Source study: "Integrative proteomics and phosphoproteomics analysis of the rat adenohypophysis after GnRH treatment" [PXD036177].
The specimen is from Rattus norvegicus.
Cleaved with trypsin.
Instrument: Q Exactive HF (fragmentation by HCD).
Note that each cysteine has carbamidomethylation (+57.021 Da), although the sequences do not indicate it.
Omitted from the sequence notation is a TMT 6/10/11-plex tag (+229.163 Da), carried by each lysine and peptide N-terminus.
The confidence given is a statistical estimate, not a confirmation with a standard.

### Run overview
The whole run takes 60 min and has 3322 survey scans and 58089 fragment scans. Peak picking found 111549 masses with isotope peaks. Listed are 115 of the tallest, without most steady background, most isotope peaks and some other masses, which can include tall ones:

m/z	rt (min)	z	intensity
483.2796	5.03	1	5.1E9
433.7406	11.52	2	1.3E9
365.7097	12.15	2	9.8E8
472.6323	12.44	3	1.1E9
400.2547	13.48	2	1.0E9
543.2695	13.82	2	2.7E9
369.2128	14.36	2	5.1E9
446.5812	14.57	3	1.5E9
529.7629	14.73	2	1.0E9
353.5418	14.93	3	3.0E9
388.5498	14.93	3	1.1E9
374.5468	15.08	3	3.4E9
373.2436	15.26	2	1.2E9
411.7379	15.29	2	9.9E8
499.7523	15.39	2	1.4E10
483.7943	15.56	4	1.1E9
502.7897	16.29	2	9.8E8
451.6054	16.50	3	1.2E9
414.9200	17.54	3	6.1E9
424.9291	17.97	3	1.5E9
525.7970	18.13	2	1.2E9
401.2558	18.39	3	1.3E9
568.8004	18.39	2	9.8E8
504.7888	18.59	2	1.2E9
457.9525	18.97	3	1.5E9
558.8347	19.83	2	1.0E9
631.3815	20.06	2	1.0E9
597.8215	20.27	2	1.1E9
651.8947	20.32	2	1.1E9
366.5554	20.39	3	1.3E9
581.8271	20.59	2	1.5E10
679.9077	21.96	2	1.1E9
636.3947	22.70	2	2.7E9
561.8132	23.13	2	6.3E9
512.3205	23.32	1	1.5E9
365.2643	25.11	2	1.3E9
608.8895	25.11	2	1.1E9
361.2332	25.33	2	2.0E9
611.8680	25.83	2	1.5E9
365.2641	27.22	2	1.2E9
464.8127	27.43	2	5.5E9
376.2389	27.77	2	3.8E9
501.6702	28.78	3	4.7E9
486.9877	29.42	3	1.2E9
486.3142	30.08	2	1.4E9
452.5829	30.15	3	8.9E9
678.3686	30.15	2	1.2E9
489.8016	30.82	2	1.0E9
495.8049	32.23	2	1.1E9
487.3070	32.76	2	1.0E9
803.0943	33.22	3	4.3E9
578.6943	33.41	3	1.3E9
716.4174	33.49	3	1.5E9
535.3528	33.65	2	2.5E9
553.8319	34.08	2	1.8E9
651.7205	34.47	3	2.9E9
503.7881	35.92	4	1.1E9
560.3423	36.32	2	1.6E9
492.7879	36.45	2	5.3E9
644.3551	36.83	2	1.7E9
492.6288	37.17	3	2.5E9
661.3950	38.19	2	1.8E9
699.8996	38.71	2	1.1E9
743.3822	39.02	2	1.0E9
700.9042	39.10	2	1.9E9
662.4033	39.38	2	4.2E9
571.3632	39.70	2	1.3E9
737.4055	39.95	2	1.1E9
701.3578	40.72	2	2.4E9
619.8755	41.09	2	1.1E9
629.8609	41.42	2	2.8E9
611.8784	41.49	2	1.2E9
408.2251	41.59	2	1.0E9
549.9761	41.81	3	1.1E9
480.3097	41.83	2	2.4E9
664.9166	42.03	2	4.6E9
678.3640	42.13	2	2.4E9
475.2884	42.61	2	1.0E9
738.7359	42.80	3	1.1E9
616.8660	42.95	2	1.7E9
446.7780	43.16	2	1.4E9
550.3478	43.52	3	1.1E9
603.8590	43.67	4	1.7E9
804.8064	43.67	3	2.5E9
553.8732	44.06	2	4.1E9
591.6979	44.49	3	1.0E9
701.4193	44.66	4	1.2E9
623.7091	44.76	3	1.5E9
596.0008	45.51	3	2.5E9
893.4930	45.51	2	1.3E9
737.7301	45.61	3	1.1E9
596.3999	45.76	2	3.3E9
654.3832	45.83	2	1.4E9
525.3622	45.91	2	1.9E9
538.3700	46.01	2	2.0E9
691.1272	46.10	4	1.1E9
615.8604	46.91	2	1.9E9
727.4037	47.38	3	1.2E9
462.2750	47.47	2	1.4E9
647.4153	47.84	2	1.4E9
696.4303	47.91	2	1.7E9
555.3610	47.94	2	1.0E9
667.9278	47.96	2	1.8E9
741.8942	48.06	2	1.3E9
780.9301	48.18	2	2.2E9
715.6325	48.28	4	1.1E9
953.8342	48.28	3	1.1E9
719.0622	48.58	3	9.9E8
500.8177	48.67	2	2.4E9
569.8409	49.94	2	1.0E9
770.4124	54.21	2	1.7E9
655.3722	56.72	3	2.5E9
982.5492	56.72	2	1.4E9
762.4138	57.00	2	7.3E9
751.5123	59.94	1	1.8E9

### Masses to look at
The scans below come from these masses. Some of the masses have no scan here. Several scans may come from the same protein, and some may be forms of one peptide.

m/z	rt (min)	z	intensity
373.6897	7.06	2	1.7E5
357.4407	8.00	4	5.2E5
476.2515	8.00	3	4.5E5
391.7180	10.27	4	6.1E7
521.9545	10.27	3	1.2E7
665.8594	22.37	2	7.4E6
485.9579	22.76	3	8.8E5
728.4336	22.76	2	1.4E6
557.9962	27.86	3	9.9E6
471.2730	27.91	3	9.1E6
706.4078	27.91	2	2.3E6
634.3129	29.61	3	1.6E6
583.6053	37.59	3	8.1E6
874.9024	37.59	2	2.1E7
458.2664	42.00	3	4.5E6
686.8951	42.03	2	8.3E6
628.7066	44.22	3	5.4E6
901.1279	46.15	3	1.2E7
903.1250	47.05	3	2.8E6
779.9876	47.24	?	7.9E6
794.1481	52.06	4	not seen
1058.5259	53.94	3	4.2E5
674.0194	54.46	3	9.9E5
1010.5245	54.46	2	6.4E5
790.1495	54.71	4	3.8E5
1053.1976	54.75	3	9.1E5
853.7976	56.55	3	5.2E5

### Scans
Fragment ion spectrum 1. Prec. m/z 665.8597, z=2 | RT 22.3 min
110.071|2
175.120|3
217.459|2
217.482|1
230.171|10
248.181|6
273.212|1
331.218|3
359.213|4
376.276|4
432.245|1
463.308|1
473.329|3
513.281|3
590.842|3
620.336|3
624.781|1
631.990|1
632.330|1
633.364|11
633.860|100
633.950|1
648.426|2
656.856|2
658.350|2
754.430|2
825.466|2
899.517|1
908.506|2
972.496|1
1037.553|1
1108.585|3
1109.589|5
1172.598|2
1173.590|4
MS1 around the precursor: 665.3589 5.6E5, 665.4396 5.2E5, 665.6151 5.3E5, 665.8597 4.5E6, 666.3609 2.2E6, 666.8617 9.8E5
Candidate peptides:
- EM[+15.9949]ASGFSK	90%
Annotated peaks: y_1 at 376.276; y_2 at 463.308; y_5 at 754.430; y_6 at 825.466; y_7 at 972.496; b_1 at 359.213; y_7-CH4SO at 908.506; a_1 at 331.218; p-CH4SO²⁺ at 633.860; p-H2O²⁺ at 656.856; tag ion at 230.171

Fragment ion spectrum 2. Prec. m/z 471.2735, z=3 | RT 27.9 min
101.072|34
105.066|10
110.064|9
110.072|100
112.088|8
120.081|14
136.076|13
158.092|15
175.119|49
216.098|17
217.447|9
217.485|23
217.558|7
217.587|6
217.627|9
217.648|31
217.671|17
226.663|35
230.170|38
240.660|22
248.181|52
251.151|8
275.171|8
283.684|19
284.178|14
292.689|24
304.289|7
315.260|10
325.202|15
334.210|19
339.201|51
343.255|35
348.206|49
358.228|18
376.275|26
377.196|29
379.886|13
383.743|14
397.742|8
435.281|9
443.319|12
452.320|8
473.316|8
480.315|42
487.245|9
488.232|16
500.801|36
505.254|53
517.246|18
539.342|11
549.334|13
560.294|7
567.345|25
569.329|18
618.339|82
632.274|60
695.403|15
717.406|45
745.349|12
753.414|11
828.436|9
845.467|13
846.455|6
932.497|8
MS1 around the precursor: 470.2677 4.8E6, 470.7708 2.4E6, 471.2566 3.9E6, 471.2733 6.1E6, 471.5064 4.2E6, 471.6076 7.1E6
Candidate peptides:
- LHSQVLQAMR	99%
Annotated peaks: y_1 at 175.119; y_3 at 377.196; y_4 at 505.254; y_5 at 618.339; y_6 at 717.406; y_7 at 845.467; y_8 at 932.497; b_1 at 343.255; b_2 at 480.315; b_2²⁺ at 240.660; b_3 at 567.345; b_3²⁺ at 284.178; b_4 at 695.403; b_4²⁺ at 348.206; b_5²⁺ at 397.742; y_1-NH3 at 158.092; y_4-H2O at 487.245; y_4-NH3 at 488.232; y_7-NH3 at 828.436; b_3-H2O at 549.334; b_3-H2O²⁺ at 275.171; b_4-H2O²⁺ at 339.201; a_1 at 315.260; a_2 at 452.320; internal SQ at 216.098; imm Q at 101.072; imm H at 110.072; imm R-NH3 at 112.088; tag ion at 230.170

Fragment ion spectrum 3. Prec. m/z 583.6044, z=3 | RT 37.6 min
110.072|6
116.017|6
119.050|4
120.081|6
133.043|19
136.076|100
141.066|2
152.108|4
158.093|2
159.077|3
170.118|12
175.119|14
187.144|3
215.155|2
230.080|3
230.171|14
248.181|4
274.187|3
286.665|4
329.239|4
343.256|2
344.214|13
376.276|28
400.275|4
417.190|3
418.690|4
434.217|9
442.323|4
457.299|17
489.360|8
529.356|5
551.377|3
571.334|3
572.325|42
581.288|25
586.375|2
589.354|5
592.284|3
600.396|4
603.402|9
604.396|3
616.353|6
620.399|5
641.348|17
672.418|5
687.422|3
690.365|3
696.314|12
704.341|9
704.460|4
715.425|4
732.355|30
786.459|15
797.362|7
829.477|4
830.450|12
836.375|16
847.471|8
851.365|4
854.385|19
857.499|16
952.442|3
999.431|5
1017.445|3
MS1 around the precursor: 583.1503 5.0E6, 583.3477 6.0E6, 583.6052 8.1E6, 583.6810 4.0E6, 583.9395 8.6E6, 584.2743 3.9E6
Candidate peptides:
- NIDCYGTDFCVR	99%
Annotated peaks: y_1 at 175.119; y_2 at 274.187; y_3 at 434.217; y_4 at 581.288; y_5 at 696.314; y_6 at 797.362; y_7 at 854.385; y_8 at 1017.445; b_1 at 344.214; b_2 at 457.299; b_3 at 572.325; b_4 at 732.355; b_6 at 952.442; y_1-NH3 at 158.093; y_3-NH3 at 417.190; y_7-H2O at 836.375; y_7-H2O²⁺ at 418.690; y_8-H2O at 999.431; internal GT-H2O at 141.066; internal GT at 159.077; imm F at 120.081; imm C(cam) at 133.043; imm Y at 136.076; tag ion at 230.171

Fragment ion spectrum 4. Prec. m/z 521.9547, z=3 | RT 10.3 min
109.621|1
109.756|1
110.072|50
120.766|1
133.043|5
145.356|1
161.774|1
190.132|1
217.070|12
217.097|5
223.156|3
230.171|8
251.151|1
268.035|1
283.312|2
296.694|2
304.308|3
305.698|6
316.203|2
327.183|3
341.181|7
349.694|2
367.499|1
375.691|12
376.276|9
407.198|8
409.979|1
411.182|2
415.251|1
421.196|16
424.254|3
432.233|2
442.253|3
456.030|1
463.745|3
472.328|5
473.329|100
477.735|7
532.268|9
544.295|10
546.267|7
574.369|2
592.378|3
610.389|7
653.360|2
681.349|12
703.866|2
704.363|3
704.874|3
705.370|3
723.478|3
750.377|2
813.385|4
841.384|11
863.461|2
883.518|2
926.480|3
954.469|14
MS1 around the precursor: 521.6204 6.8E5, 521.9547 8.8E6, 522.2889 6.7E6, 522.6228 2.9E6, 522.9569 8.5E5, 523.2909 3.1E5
Candidate peptides:
- GQEHCLHPK	99%
Annotated peaks: y_1 at 376.276; y_2 at 473.329; y_3 at 610.389; y_3²⁺ at 305.698; y_4 at 723.478; y_5²⁺ at 442.253; b_2 at 415.251; b_3 at 544.295; b_4 at 681.349; b_4²⁺ at 341.181; b_5 at 841.384; b_5²⁺ at 421.196; b_6 at 954.469; b_6²⁺ at 477.735; b_7²⁺ at 546.267; y_3-H2O at 592.378; a_4 at 653.360; a_5 at 813.385; internal LH-CO at 223.156; internal LH at 251.151; internal HCL at 411.182; imm H at 110.072; imm C(cam) at 133.043; tag ion at 230.171

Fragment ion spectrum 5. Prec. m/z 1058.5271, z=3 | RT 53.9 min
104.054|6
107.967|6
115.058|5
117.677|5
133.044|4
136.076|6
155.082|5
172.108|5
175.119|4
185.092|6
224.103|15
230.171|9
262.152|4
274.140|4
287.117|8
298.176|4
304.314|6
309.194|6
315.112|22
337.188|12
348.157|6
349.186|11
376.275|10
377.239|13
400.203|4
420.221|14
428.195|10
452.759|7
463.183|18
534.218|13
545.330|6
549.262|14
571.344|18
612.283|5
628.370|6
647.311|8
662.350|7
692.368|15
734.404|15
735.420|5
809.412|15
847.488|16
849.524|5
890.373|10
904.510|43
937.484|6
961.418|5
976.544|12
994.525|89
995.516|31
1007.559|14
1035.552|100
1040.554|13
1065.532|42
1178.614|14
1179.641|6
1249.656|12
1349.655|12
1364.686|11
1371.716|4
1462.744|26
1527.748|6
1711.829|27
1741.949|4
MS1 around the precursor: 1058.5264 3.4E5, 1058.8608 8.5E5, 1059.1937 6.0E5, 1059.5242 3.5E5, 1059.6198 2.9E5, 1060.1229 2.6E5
Candidate peptides:
- GQGVYLGMPGCLP[+15.9949]AYDALAGQFIEASSR	99%
Annotated peaks: y_1 at 175.119; y_2 at 262.152; y_3 at 349.186; y_4 at 420.221; y_5 at 549.262; y_6 at 662.350; y_7 at 809.412; y_8 at 937.484; y_10 at 1065.532; y_11 at 1178.614; y_12 at 1249.656; y_13 at 1364.686; y_14 at 1527.748; y_16 at 1711.829; b_4 at 571.344; b_5 at 734.404; b_6 at 847.488; b_7 at 904.510; b_8 at 1035.552; b_11 at 1349.655; b_12 at 1462.744; a_8 at 1007.559; internal PG at 155.082; internal P[+15.9949]A at 185.092; internal LP[+15.9949]A at 298.176; internal PGC at 315.112; internal P[+15.9949]AY at 348.157; internal PGCL at 428.195; internal P[+15.9949]AYD at 463.183; internal P[+15.9949]AYDA at 534.218; internal PGCLP[+15.9949]A at 612.283; imm M at 104.054; imm C(cam) at 133.044; imm Y at 136.076; tag ion at 230.171

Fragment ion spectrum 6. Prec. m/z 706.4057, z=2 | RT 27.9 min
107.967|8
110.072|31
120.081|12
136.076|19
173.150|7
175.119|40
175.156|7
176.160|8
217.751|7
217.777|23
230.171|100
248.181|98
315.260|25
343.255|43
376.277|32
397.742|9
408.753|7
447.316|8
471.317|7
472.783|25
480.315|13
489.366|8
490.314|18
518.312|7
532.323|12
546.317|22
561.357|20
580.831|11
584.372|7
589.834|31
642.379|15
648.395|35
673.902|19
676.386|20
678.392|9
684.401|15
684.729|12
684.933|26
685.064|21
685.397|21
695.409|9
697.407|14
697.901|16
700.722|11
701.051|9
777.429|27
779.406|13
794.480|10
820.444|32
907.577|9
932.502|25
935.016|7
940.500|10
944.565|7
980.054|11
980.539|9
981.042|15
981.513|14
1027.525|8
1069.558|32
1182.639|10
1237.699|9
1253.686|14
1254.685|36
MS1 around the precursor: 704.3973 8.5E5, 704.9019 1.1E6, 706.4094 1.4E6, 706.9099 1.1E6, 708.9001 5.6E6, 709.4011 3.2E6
Same neutral mass as scan 2, at another charge and at about the same time. Shared peaks include scan 2's b_1, b_2, b_4, b_5²⁺, y_1 and y_8.
Candidate peptides:
- LHSQVLQAMR	99%
Annotated peaks: y_1 at 175.119; y_8 at 932.502; y_9 at 1069.558; b_1 at 343.255; b_2 at 480.315; b_4 at 695.409; b_5 at 794.480; b_5²⁺ at 397.742; b_7²⁺ at 518.312; b_9 at 1237.699; a_1 at 315.260; p-H2O²⁺ at 697.407; p-NH3²⁺ at 697.901; imm H at 110.072; tag ion at 230.171

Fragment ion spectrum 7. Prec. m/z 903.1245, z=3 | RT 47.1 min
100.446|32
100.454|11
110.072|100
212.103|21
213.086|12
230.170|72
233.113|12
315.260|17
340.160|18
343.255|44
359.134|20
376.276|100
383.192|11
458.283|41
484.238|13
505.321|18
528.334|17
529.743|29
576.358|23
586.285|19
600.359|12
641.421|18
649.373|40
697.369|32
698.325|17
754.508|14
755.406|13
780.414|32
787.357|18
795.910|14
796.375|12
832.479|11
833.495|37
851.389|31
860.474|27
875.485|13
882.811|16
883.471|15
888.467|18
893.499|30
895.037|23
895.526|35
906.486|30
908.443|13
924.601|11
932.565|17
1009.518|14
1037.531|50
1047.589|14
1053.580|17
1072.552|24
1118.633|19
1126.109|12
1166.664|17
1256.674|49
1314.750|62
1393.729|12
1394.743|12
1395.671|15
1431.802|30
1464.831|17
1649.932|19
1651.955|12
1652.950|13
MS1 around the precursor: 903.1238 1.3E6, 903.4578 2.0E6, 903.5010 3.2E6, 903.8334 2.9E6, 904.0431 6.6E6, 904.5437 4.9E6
Candidate peptides:
- LESDSHCLWTDQILMGSEK	99%
Annotated peaks: y_1 at 376.276; y_2 at 505.321; y_4 at 649.373; y_5 at 780.414; y_6 at 893.499; b_1 at 343.255; b_7²⁺ at 529.743; b_8²⁺ at 586.285; b_11²⁺ at 787.357; b_12²⁺ at 851.389; y_6-H2O at 875.485; a_1 at 315.260; imm H at 110.072; tag ion at 230.170

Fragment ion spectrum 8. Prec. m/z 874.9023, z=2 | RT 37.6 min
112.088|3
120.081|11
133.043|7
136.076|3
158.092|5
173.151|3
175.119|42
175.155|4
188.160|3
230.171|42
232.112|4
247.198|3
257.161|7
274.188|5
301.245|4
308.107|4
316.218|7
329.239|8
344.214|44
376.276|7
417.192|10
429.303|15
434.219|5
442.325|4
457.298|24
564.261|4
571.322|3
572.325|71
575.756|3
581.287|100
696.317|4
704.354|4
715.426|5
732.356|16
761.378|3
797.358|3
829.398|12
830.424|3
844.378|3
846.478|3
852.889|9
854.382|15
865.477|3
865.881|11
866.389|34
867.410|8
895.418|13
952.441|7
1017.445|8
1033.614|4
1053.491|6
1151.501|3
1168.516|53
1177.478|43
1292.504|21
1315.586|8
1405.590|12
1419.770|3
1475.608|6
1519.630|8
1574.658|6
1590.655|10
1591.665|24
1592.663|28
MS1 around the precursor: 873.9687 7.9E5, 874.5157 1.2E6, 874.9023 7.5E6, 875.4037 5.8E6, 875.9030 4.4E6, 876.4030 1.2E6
Same neutral mass as scan 3, at another charge and at about the same time. The peaks in common include that scan's y_1, y_2, y_3, y_4, y_5, y_6, y_7 and y_8.
Candidate peptides:
- NIDCYGTDFCVR	99%
Annotated peaks: y_1 at 175.119; y_2 at 274.188; y_3 at 434.219; y_4 at 581.287; y_5 at 696.317; y_6 at 797.358; y_7 at 854.382; y_8 at 1017.445; y_9 at 1177.478; y_10 at 1292.504; y_11 at 1405.590; b_1 at 344.214; b_2 at 457.298; b_3 at 572.325; b_4 at 732.356; b_5 at 895.418; b_6 at 952.441; b_7 at 1053.491; b_8 at 1168.516; b_9 at 1315.586; b_10 at 1475.608; y_1-NH3 at 158.092; y_2-NH3 at 257.161; y_3-NH3 at 417.192; y_4-NH3 at 564.261; a_1 at 316.218; a_2 at 429.303; p-NH3²⁺ at 866.389; internal FC at 308.107; imm R-NH3 at 112.088; imm F at 120.081; imm C(cam) at 133.043; imm Y at 136.076; tag ion at 230.171

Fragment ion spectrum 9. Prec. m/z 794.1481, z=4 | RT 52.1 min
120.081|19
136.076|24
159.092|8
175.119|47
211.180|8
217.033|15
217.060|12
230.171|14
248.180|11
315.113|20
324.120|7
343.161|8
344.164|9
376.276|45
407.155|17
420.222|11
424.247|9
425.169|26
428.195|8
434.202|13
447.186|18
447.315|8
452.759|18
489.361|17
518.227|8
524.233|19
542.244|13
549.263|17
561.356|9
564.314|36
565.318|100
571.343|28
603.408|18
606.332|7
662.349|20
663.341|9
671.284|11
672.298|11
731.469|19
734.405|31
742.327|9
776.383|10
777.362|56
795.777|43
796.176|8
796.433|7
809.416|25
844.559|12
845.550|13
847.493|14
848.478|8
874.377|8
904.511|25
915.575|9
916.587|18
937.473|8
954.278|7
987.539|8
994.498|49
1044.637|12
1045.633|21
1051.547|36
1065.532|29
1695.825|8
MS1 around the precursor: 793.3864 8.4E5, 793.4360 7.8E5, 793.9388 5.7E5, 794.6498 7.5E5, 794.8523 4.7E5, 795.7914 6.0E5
The same neutral mass as scan 5, at another charge, but 2 min earlier. A modification may sit on another residue here, which would move the fragments between the two sites. The peaks in common include that scan's b_7, y_1, y_4, y_5, y_6, y_7, y_8 and y_10.
Candidate peptides:
- GQGVYLGM[+15.9949]PGCLPAYDALAGQFIEASSR	99%
Annotated peaks: y_1 at 175.119; y_4 at 420.222; y_5 at 549.263; y_6 at 662.349; y_7 at 809.416; y_8 at 937.473; y_9 at 994.498; y_10 at 1065.532; y_16 at 1695.825; b_4 at 571.343; b_5 at 734.405; b_6 at 847.493; b_7 at 904.511; b_8 at 1051.547; internal PGC at 315.113; internal PGCL at 428.195; internal PAYD at 447.186; internal PAYDA at 518.227; imm F at 120.081; imm Y at 136.076; tag ion at 230.171

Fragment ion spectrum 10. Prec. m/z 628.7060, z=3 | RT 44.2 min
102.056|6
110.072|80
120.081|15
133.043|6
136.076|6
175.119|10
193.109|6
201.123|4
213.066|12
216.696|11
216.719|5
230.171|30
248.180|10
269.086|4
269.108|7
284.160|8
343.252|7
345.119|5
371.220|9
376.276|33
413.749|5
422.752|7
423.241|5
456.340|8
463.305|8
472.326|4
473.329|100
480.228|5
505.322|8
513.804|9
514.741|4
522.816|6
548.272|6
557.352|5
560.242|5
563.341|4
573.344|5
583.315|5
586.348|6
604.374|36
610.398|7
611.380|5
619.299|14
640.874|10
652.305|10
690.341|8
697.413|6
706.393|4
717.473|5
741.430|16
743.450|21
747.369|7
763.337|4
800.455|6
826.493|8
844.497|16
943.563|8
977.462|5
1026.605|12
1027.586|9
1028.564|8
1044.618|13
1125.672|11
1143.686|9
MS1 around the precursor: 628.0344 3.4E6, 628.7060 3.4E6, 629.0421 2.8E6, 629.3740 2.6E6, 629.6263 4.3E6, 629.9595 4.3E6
Candidate peptides:
- TIEGITVTVHMPK	99%
Annotated peaks: y_1 at 376.276; y_2 at 473.329; y_3 at 604.374; y_4 at 741.430; y_4²⁺ at 371.220; b_3 at 573.344; b_5 at 743.450; b_6 at 844.497; b_7 at 943.563; b_8 at 1044.618; b_9 at 1143.686; b_10²⁺ at 640.874; b_11²⁺ at 706.393; b_6-H2O at 826.493; b_8-H2O at 1026.605; b_9-H2O at 1125.672; internal TV at 201.123; internal HM at 269.108; imm E at 102.056; imm H at 110.072; tag ion at 230.171

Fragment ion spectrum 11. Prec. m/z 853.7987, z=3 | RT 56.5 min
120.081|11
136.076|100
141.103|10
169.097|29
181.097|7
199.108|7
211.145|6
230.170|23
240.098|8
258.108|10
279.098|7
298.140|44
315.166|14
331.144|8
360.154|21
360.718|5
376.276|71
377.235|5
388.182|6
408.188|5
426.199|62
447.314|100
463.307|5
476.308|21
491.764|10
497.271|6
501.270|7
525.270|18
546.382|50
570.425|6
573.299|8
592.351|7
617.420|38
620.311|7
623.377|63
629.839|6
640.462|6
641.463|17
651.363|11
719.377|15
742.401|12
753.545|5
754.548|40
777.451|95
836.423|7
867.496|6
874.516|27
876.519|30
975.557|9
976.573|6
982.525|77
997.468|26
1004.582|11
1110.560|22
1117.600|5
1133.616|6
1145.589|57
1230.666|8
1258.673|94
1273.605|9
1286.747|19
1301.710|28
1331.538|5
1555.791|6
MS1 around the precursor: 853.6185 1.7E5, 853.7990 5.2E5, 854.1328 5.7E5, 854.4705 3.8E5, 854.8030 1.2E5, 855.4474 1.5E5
Candidate peptides:
- FVFPFDYLPAEQVCAVAK	99%
Annotated peaks: y_1 at 376.276; y_2 at 447.314; y_3 at 546.382; y_4 at 617.420; y_5 at 777.451; y_6 at 876.519; y_7 at 1004.582; y_8 at 1133.616; y_10 at 1301.710; y_10²⁺ at 651.363; b_1 at 377.235; b_2 at 476.308; b_3 at 623.377; b_5 at 867.496; b_6 at 982.525; b_7 at 1145.589; b_8 at 1258.673; a_7 at 1117.600; internal PA-CO at 141.103; internal PA at 169.097; internal LP at 211.145; internal EQ-H2O at 240.098; internal EQ at 258.108; internal DY at 279.098; internal PAE at 298.140; internal VCA at 331.144; internal PFD at 360.154; internal PAEQ at 426.199; internal PAEQV at 525.270; imm F at 120.081; imm Y at 136.076; tag ion at 230.170

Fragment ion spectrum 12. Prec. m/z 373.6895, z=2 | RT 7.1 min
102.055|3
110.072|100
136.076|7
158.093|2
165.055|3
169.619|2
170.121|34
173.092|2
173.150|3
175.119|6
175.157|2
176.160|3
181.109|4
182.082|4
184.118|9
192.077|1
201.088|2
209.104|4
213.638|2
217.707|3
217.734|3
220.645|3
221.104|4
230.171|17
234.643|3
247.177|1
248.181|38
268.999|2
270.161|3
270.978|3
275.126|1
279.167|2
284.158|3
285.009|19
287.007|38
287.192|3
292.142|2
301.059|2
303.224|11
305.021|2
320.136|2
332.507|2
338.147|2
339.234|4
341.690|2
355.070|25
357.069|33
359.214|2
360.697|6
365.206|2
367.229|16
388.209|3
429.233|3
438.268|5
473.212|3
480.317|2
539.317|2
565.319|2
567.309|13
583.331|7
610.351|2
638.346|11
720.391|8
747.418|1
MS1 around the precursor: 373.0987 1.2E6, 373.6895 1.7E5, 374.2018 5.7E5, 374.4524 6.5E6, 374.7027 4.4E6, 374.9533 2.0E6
Candidate peptides: no reliable match

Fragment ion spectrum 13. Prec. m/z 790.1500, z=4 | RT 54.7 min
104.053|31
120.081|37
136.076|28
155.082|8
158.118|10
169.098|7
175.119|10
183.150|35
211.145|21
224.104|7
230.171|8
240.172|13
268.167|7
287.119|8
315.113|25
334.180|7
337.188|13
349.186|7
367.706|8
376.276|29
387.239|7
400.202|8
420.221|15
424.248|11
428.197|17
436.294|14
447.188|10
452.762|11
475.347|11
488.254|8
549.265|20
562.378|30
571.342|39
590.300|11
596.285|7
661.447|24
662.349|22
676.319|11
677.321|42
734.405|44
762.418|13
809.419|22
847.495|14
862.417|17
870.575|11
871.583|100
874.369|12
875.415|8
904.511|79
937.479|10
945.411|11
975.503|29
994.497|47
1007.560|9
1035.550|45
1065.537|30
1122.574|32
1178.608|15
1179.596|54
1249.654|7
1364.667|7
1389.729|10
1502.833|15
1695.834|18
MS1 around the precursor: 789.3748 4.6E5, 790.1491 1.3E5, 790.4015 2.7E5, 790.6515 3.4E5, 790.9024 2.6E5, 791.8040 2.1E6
Against scan 5, this peptide measures about 15.99 Da lighter. The peaks in common include that scan's y_5, y_6, y_7, y_8, y_10, y_11, y_12 and y_13. Moved by the same mass: that scan's y_16 to 1695.834.
Candidate peptides:
- GQGVYLGMPGCLPAYDALAGQFIEASSR	99%
Annotated peaks: y_1 at 175.119; y_3 at 349.186; y_4 at 420.221; y_5 at 549.265; y_6 at 662.349; y_7 at 809.419; y_8 at 937.479; y_9 at 994.497; y_10 at 1065.537; y_11 at 1178.608; y_12 at 1249.654; y_13 at 1364.667; y_16 at 1695.834; b_4 at 571.342; b_5 at 734.405; b_6 at 847.495; b_7 at 904.511; b_8 at 1035.550; a_8 at 1007.560; internal PG at 155.082; internal PA at 169.098; internal LP-CO at 183.150; internal LP at 211.145; internal PGC at 315.113; internal YLG at 334.180; internal PGCL at 428.197; internal PAYD at 447.188; internal PGCLPA at 596.285; imm M at 104.053; imm F at 120.081; imm Y at 136.076; tag ion at 230.171

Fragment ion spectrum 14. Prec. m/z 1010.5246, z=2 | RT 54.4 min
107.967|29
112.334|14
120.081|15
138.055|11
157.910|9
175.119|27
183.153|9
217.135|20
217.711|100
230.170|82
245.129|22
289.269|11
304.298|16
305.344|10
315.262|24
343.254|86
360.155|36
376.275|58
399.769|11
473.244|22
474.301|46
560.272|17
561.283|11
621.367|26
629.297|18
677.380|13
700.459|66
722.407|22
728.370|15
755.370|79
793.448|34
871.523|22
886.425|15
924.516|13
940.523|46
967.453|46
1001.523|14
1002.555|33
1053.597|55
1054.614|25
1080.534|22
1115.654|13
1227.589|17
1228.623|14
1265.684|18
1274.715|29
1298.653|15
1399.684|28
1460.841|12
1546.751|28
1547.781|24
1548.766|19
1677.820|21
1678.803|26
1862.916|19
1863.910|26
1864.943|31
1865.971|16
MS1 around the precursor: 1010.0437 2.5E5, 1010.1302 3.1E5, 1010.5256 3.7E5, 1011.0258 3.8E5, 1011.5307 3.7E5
Candidate peptides:
- LMFTAFLPDSTGSFTR	99%
Annotated peaks: y_1 at 175.119; y_7 at 755.370; y_9 at 967.453; y_10 at 1080.534; y_11 at 1227.589; y_12 at 1298.653; y_13 at 1399.684; y_14 at 1546.751; y_15 at 1677.820; b_1 at 343.254; b_2 at 474.301; b_3 at 621.367; b_4 at 722.407; b_5 at 793.448; b_6 at 940.523; b_7 at 1053.597; b_9 at 1265.684; a_1 at 315.262; p-H2O²⁺ at 1001.523; internal FLPD at 473.244; imm F at 120.081; tag ion at 230.170

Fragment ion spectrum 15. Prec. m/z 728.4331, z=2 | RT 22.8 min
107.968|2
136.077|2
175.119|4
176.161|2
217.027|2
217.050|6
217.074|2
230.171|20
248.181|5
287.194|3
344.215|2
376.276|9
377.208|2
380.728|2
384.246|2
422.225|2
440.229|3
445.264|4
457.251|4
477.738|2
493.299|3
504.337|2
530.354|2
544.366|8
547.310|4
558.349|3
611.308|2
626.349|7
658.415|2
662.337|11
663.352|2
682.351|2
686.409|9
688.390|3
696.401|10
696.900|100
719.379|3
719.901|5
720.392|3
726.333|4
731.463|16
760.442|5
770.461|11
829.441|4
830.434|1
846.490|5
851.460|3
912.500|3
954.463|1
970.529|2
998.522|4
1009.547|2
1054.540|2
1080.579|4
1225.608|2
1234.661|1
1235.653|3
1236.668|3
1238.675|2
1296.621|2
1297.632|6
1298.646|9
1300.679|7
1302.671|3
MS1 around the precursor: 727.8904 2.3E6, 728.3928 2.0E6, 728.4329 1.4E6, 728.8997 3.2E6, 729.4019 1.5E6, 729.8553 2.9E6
Candidate peptides:
- SQLQPEPAK	90%
Annotated peaks: y_1 at 376.276; y_3 at 544.366; y_5 at 770.461; b_2 at 445.264; b_3 at 558.349; b_4 at 686.409; b_6 at 912.500; b_7 at 1009.547; b_8 at 1080.579; a_3 at 530.354; tag ion at 230.171
Another precursor seems to contribute: GGGPQPQFPGQR (2+), giving y_1 at 175.119; b_2 at 344.215; y_4 at 457.251; b_5 at 626.349; b_7 at 851.460; b_8 at 998.522; y_9 at 1054.540

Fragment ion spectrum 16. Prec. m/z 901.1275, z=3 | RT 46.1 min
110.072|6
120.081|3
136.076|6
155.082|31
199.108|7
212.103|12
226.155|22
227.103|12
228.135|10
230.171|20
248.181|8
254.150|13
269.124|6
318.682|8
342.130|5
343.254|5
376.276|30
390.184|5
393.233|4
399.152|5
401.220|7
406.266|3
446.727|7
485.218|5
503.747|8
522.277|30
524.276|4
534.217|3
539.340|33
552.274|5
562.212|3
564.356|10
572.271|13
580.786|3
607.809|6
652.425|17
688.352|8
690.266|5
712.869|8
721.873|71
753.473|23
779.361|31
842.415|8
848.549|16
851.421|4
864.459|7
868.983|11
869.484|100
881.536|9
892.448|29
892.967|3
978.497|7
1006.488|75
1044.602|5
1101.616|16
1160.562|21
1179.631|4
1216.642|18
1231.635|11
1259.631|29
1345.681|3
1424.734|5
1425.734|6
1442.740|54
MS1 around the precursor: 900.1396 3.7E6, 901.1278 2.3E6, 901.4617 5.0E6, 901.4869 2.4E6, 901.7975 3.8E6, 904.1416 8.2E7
Candidate peptides:
- YEPCLNPGVPEN[+0.9840]GYQTLYK	99%
Annotated peaks: y_1 at 376.276; y_2 at 539.340; y_3 at 652.425; y_4 at 753.473; y_5 at 881.536; y_6 at 1044.602; y_7 at 1101.616; y_8 at 1216.642; y_9 at 1345.681; y_10 at 1442.740; y_10²⁺ at 721.873; b_1 at 393.233; b_2 at 522.277; b_4 at 779.361; b_5 at 892.448; b_6 at 1006.488; b_8 at 1160.562; b_9 at 1259.631; y_10-H2O at 1424.734; y_10-H2O²⁺ at 712.869; a_6 at 978.497; a_9 at 1231.635; internal PG at 155.082; internal EP-CO at 199.108; internal NP at 212.103; internal EP at 227.103; internal LN at 228.135; internal PGV at 254.150; internal NPG at 269.124; internal PEN[+0.9840] at 342.130; internal PEN[+0.9840]G at 399.152; internal PCLN at 485.218; internal PEN[+0.9840]GY at 562.212; imm Y at 136.076; tag ion at 230.171; y_10-H2O iso1 at 1425.734

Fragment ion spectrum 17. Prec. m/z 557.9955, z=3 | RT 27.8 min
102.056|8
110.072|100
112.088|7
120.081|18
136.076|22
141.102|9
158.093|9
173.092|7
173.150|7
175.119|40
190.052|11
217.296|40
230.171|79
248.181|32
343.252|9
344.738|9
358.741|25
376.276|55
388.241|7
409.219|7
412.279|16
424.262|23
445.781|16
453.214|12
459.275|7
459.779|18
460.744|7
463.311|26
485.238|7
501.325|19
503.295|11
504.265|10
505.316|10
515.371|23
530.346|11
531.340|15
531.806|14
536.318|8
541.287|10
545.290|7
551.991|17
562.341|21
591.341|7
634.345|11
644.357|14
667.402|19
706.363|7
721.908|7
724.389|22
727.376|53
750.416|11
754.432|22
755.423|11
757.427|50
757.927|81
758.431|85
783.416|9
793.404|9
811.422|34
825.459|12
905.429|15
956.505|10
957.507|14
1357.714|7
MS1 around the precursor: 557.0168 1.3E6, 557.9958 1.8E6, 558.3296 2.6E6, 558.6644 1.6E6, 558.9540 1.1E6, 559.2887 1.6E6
Against scan 1, this peptide measures about 341.26 Da heavier. Recurring here: scan 1's y_1, y_2, y_5 and y_6.
Candidate peptides:
- KEMASGFSK	99%
Annotated peaks: y_1 at 376.276; y_2 at 463.311; y_4 at 667.402; y_5 at 754.432; y_6 at 825.459; y_7 at 956.505; b_2²⁺ at 358.741; b_3²⁺ at 424.262; b_4²⁺ at 459.779; b_5²⁺ at 503.295; b_6²⁺ at 531.806; p-H2O³⁺ at 551.991; imm E at 102.056; imm F at 120.081; tag ion at 230.171

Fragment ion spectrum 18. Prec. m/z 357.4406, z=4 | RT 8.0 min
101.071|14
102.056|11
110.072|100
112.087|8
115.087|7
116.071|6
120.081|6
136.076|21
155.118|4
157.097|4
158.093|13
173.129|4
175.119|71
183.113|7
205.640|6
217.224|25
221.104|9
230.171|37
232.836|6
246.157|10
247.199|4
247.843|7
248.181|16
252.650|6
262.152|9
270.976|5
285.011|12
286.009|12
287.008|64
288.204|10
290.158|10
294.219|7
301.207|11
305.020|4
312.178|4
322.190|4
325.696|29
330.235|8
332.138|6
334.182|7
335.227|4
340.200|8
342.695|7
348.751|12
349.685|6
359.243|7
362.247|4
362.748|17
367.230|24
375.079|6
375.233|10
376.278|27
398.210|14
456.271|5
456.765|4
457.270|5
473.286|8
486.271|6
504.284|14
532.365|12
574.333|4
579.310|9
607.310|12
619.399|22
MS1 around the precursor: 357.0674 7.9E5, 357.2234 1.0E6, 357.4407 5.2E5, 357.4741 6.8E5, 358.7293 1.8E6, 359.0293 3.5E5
Candidate peptides:
- HHYQAGESLR	99%
Annotated peaks: y_1 at 175.119; y_2 at 288.204; y_3 at 375.233; b_1 at 367.230; b_2 at 504.284; b_2²⁺ at 252.650; b_3²⁺ at 334.182; b_4²⁺ at 398.210; y_1-NH3 at 158.093; b_2-H2O at 486.271; imm Q at 101.071; imm E at 102.056; imm H at 110.072; imm R-NH3 at 112.087; imm Y at 136.076; tag ion at 230.171

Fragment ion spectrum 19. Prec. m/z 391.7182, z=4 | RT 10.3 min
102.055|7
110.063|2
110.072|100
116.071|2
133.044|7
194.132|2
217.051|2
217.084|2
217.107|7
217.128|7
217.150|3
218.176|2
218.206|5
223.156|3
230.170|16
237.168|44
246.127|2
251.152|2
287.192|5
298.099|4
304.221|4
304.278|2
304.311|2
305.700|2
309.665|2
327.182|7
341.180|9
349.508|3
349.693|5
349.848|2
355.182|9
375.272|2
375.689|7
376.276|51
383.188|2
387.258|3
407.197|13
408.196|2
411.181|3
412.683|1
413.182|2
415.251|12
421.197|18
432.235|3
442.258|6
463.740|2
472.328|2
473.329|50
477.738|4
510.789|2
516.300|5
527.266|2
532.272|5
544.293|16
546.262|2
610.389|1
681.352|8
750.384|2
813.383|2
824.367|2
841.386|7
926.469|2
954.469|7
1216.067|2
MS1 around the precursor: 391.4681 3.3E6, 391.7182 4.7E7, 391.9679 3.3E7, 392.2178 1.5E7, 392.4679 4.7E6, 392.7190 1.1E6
The same neutral mass as scan 4, at another charge and at about the same time. Recurring here: that scan's b_6, b_6²⁺, b_7²⁺, y_1, y_2, y_3, y_3²⁺ and y_5²⁺.
Candidate peptides:
- GQEHCLHPK	99%
Annotated peaks: y_1 at 376.276; y_2 at 473.329; y_2²⁺ at 237.168; y_3 at 610.389; y_3²⁺ at 305.700; y_5²⁺ at 442.258; y_6²⁺ at 510.789; b_1 at 287.192; b_2 at 415.251; b_3 at 544.293; b_4 at 681.352; b_4²⁺ at 341.180; b_5 at 841.386; b_5²⁺ at 421.197; b_6 at 954.469; b_6²⁺ at 477.738; b_7²⁺ at 546.262; b_3-NH3 at 527.266; b_5-NH3 at 824.367; b_5-NH3²⁺ at 412.683; a_2 at 387.258; a_3 at 516.300; a_6 at 926.469; internal LH-CO at 223.156; internal LH at 251.152; internal HC at 298.099; internal HCL at 411.181; imm E at 102.055; imm H at 110.072; imm C(cam) at 133.044; tag ion at 230.170

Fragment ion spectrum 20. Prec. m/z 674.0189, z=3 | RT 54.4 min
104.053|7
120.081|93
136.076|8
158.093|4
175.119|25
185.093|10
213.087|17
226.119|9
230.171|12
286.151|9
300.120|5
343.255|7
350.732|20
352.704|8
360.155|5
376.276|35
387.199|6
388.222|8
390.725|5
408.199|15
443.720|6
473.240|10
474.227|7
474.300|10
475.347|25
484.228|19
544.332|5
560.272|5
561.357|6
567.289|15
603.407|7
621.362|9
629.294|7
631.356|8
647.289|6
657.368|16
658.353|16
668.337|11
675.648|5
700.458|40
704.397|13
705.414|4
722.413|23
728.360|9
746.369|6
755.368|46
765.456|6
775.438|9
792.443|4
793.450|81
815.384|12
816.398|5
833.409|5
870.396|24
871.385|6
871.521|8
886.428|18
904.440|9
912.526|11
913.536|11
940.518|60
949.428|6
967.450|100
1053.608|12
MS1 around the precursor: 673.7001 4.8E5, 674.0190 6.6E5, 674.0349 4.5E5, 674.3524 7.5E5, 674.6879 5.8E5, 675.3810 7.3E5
Same neutral mass as scan 14, at another charge and at about the same time. The peaks in common include that scan's b_3, b_4, b_5, b_6, b_7, y_1, y_7 and y_9.
Candidate peptides:
- LMFTAFLPDSTGSFTR	99%
Annotated peaks: y_1 at 175.119; y_5 at 567.289; y_6 at 668.337; y_7 at 755.368; y_8 at 870.396; y_9 at 967.450; y_9²⁺ at 484.228; b_1 at 343.255; b_2 at 474.300; b_3 at 621.362; b_4 at 722.413; b_5 at 793.450; b_6 at 940.518; b_7 at 1053.608; y_1-NH3 at 158.093; b_4-H2O at 704.397; b_5-H2O at 775.438; a_5 at 765.456; a_6 at 912.526; internal PD-CO at 185.093; internal PD at 213.087; internal PDS at 300.120; internal FLPD at 473.240; imm M at 104.053; imm F at 120.081; tag ion at 230.171; a_6 iso1 at 913.536

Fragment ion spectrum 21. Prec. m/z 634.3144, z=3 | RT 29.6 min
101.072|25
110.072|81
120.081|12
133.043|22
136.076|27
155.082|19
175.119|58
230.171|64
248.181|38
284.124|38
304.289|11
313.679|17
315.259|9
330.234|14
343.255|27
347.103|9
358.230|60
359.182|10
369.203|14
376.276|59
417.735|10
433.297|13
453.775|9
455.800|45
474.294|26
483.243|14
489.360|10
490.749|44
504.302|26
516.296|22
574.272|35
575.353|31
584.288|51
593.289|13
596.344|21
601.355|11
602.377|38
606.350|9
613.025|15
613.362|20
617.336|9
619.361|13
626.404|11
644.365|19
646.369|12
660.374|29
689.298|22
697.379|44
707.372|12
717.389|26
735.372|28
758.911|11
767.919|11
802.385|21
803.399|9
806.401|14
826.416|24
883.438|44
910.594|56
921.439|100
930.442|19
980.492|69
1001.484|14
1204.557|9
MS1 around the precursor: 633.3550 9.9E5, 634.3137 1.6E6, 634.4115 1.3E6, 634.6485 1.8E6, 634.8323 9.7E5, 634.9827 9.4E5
Candidate peptides:
- IMTCADPGEITNGHR	99%
Annotated peaks: y_1 at 175.119; y_3 at 369.203; y_4 at 483.243; y_5 at 584.288; y_6 at 697.379; y_7 at 826.416; y_8 at 883.438; y_9 at 980.492; y_9²⁺ at 490.749; b_1 at 343.255; b_2 at 474.294; b_4 at 735.372; b_5 at 806.401; b_6 at 921.439; b_9 at 1204.557; a_1 at 315.259; internal PG at 155.082; internal ADP at 284.124; internal CAD at 347.103; imm H at 110.072; imm C(cam) at 133.043; tag ion at 230.171

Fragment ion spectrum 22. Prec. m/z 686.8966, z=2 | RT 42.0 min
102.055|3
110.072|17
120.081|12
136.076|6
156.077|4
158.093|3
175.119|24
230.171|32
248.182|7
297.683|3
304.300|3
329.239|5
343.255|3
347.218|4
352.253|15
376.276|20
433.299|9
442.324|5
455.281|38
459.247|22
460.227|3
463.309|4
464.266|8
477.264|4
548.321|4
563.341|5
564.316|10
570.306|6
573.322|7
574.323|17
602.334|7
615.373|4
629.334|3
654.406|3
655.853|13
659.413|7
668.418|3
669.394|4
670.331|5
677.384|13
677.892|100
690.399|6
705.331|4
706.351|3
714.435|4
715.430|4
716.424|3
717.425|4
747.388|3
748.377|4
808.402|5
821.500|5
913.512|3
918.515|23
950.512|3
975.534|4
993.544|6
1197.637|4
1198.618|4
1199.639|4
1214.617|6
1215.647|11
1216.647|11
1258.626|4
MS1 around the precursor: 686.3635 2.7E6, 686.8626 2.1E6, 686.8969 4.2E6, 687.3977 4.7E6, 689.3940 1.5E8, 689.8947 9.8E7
Candidate peptides:
- QPDIEQGK	90%
Annotated peaks: y_1 at 376.276; y_2 at 433.299; y_4 at 690.399; y_6 at 918.515; b_2 at 455.281; b_3 at 570.306; p-H2O²⁺ at 677.892; imm E at 102.055; tag ion at 230.171

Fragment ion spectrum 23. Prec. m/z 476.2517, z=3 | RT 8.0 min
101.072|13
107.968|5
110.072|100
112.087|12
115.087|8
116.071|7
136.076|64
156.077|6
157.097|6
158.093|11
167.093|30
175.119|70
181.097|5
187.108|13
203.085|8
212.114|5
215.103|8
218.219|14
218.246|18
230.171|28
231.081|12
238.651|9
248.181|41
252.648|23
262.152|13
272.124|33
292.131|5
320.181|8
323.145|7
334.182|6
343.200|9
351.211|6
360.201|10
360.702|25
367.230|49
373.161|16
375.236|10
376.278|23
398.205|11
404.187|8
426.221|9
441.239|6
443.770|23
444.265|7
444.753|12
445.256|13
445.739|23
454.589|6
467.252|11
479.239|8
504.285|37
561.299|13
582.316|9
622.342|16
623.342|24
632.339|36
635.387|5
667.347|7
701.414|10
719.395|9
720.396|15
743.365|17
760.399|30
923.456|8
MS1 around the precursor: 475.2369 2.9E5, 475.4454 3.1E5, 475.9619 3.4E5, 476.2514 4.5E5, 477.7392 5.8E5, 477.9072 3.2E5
Same neutral mass as scan 18, in a different charge state and at about the same time. Shared peaks include scan 18's b_1, b_2, b_2²⁺, b_3²⁺, b_4²⁺, y_1 and y_3.
Candidate peptides:
- HHYQAGESLR	99%
Annotated peaks: y_1 at 175.119; y_3 at 375.236; y_5 at 561.299; y_6 at 632.339; y_7 at 760.399; b_1 at 367.230; b_2 at 504.285; b_2²⁺ at 252.648; b_3 at 667.347; b_3²⁺ at 334.182; b_4²⁺ at 398.205; b_6 at 923.456; y_1-NH3 at 158.093; y_7-NH3 at 743.365; internal YQ at 292.131; imm Q at 101.072; imm H at 110.072; imm R-NH3 at 112.087; imm Y at 136.076; tag ion at 230.171

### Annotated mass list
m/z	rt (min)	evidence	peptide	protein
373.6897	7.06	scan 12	unknown	-
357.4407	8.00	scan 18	HHYQAGESLR	Sez6l2
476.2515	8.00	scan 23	HHYQAGESLR	Sez6l2
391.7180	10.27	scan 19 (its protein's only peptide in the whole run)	GQEHCLHPK	Cxcl14 (rests on one peptide)
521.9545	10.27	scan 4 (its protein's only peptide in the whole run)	GQEHCLHPK	Cxcl14 (rests on one peptide)
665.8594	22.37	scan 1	EM[+15.9949]ASGFSK	Mboat7
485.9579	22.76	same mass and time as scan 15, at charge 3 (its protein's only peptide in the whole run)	SQLQPEPAK	Erc2 (rests on one peptide)
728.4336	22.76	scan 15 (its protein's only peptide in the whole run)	SQLQPEPAK	Erc2 (rests on one peptide)
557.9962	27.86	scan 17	KEMASGFSK	Mboat7
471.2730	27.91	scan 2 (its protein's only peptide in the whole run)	LHSQVLQAMR	Ndufaf3 (rests on one peptide)
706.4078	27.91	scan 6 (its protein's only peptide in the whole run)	LHSQVLQAMR	Ndufaf3 (rests on one peptide)
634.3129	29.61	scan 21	IMTCADPGEITNGHR	Sez6l2
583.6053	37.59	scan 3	NIDCYGTDFCVR	Mboat7
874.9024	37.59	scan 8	NIDCYGTDFCVR	Mboat7
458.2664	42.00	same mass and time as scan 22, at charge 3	QPDIEQGK	Dysf
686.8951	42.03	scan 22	QPDIEQGK	Dysf
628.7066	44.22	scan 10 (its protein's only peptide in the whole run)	TIEGITVTVHMPK	Ap3m1 (rests on one peptide)
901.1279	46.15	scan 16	YEPCLNPGVPEN[+0.9840]GYQTLYK	Sez6l2
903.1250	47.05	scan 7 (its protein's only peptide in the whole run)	LESDSHCLWTDQILMGSEK	Timp1 (rests on one peptide)
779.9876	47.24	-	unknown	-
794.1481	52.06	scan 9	GQGVYLGM[+15.9949]PGCLPAYDALAGQFIEASSR	Erp29
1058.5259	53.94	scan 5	GQGVYLGMPGCLP[+15.9949]AYDALAGQFIEASSR	Erp29
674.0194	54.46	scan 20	LMFTAFLPDSTGSFTR	Nfkb1
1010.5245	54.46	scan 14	LMFTAFLPDSTGSFTR	Nfkb1
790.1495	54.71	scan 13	GQGVYLGMPGCLPAYDALAGQFIEASSR	Erp29
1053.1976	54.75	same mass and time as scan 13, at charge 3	GQGVYLGMPGCLPAYDALAGQFIEASSR	Erp29
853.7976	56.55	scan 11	FVFPFDYLPAEQVCAVAK	Dysf

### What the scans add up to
- Scans 1, 3, 8 and 17: 3 peptides of Leukocyte receptor cluster member 4 (Mboat7, B5DFK0). These scans cover residues 128-136 and 301-312 of its 473 residues.
- Scans 11 and 22: 2 peptides of Dysferlin (Dysf, A0A0G2K7B6). These scans cover residues 1829-1836 and 1925-1942 of its 2134 residues.
- Scans 16, 18, 21 and 23: 3 peptides of Seizure 6-like protein 2 (Sez6l2, A6I9J3). These scans cover residues 702-716 and 768-796 of its 923 residues.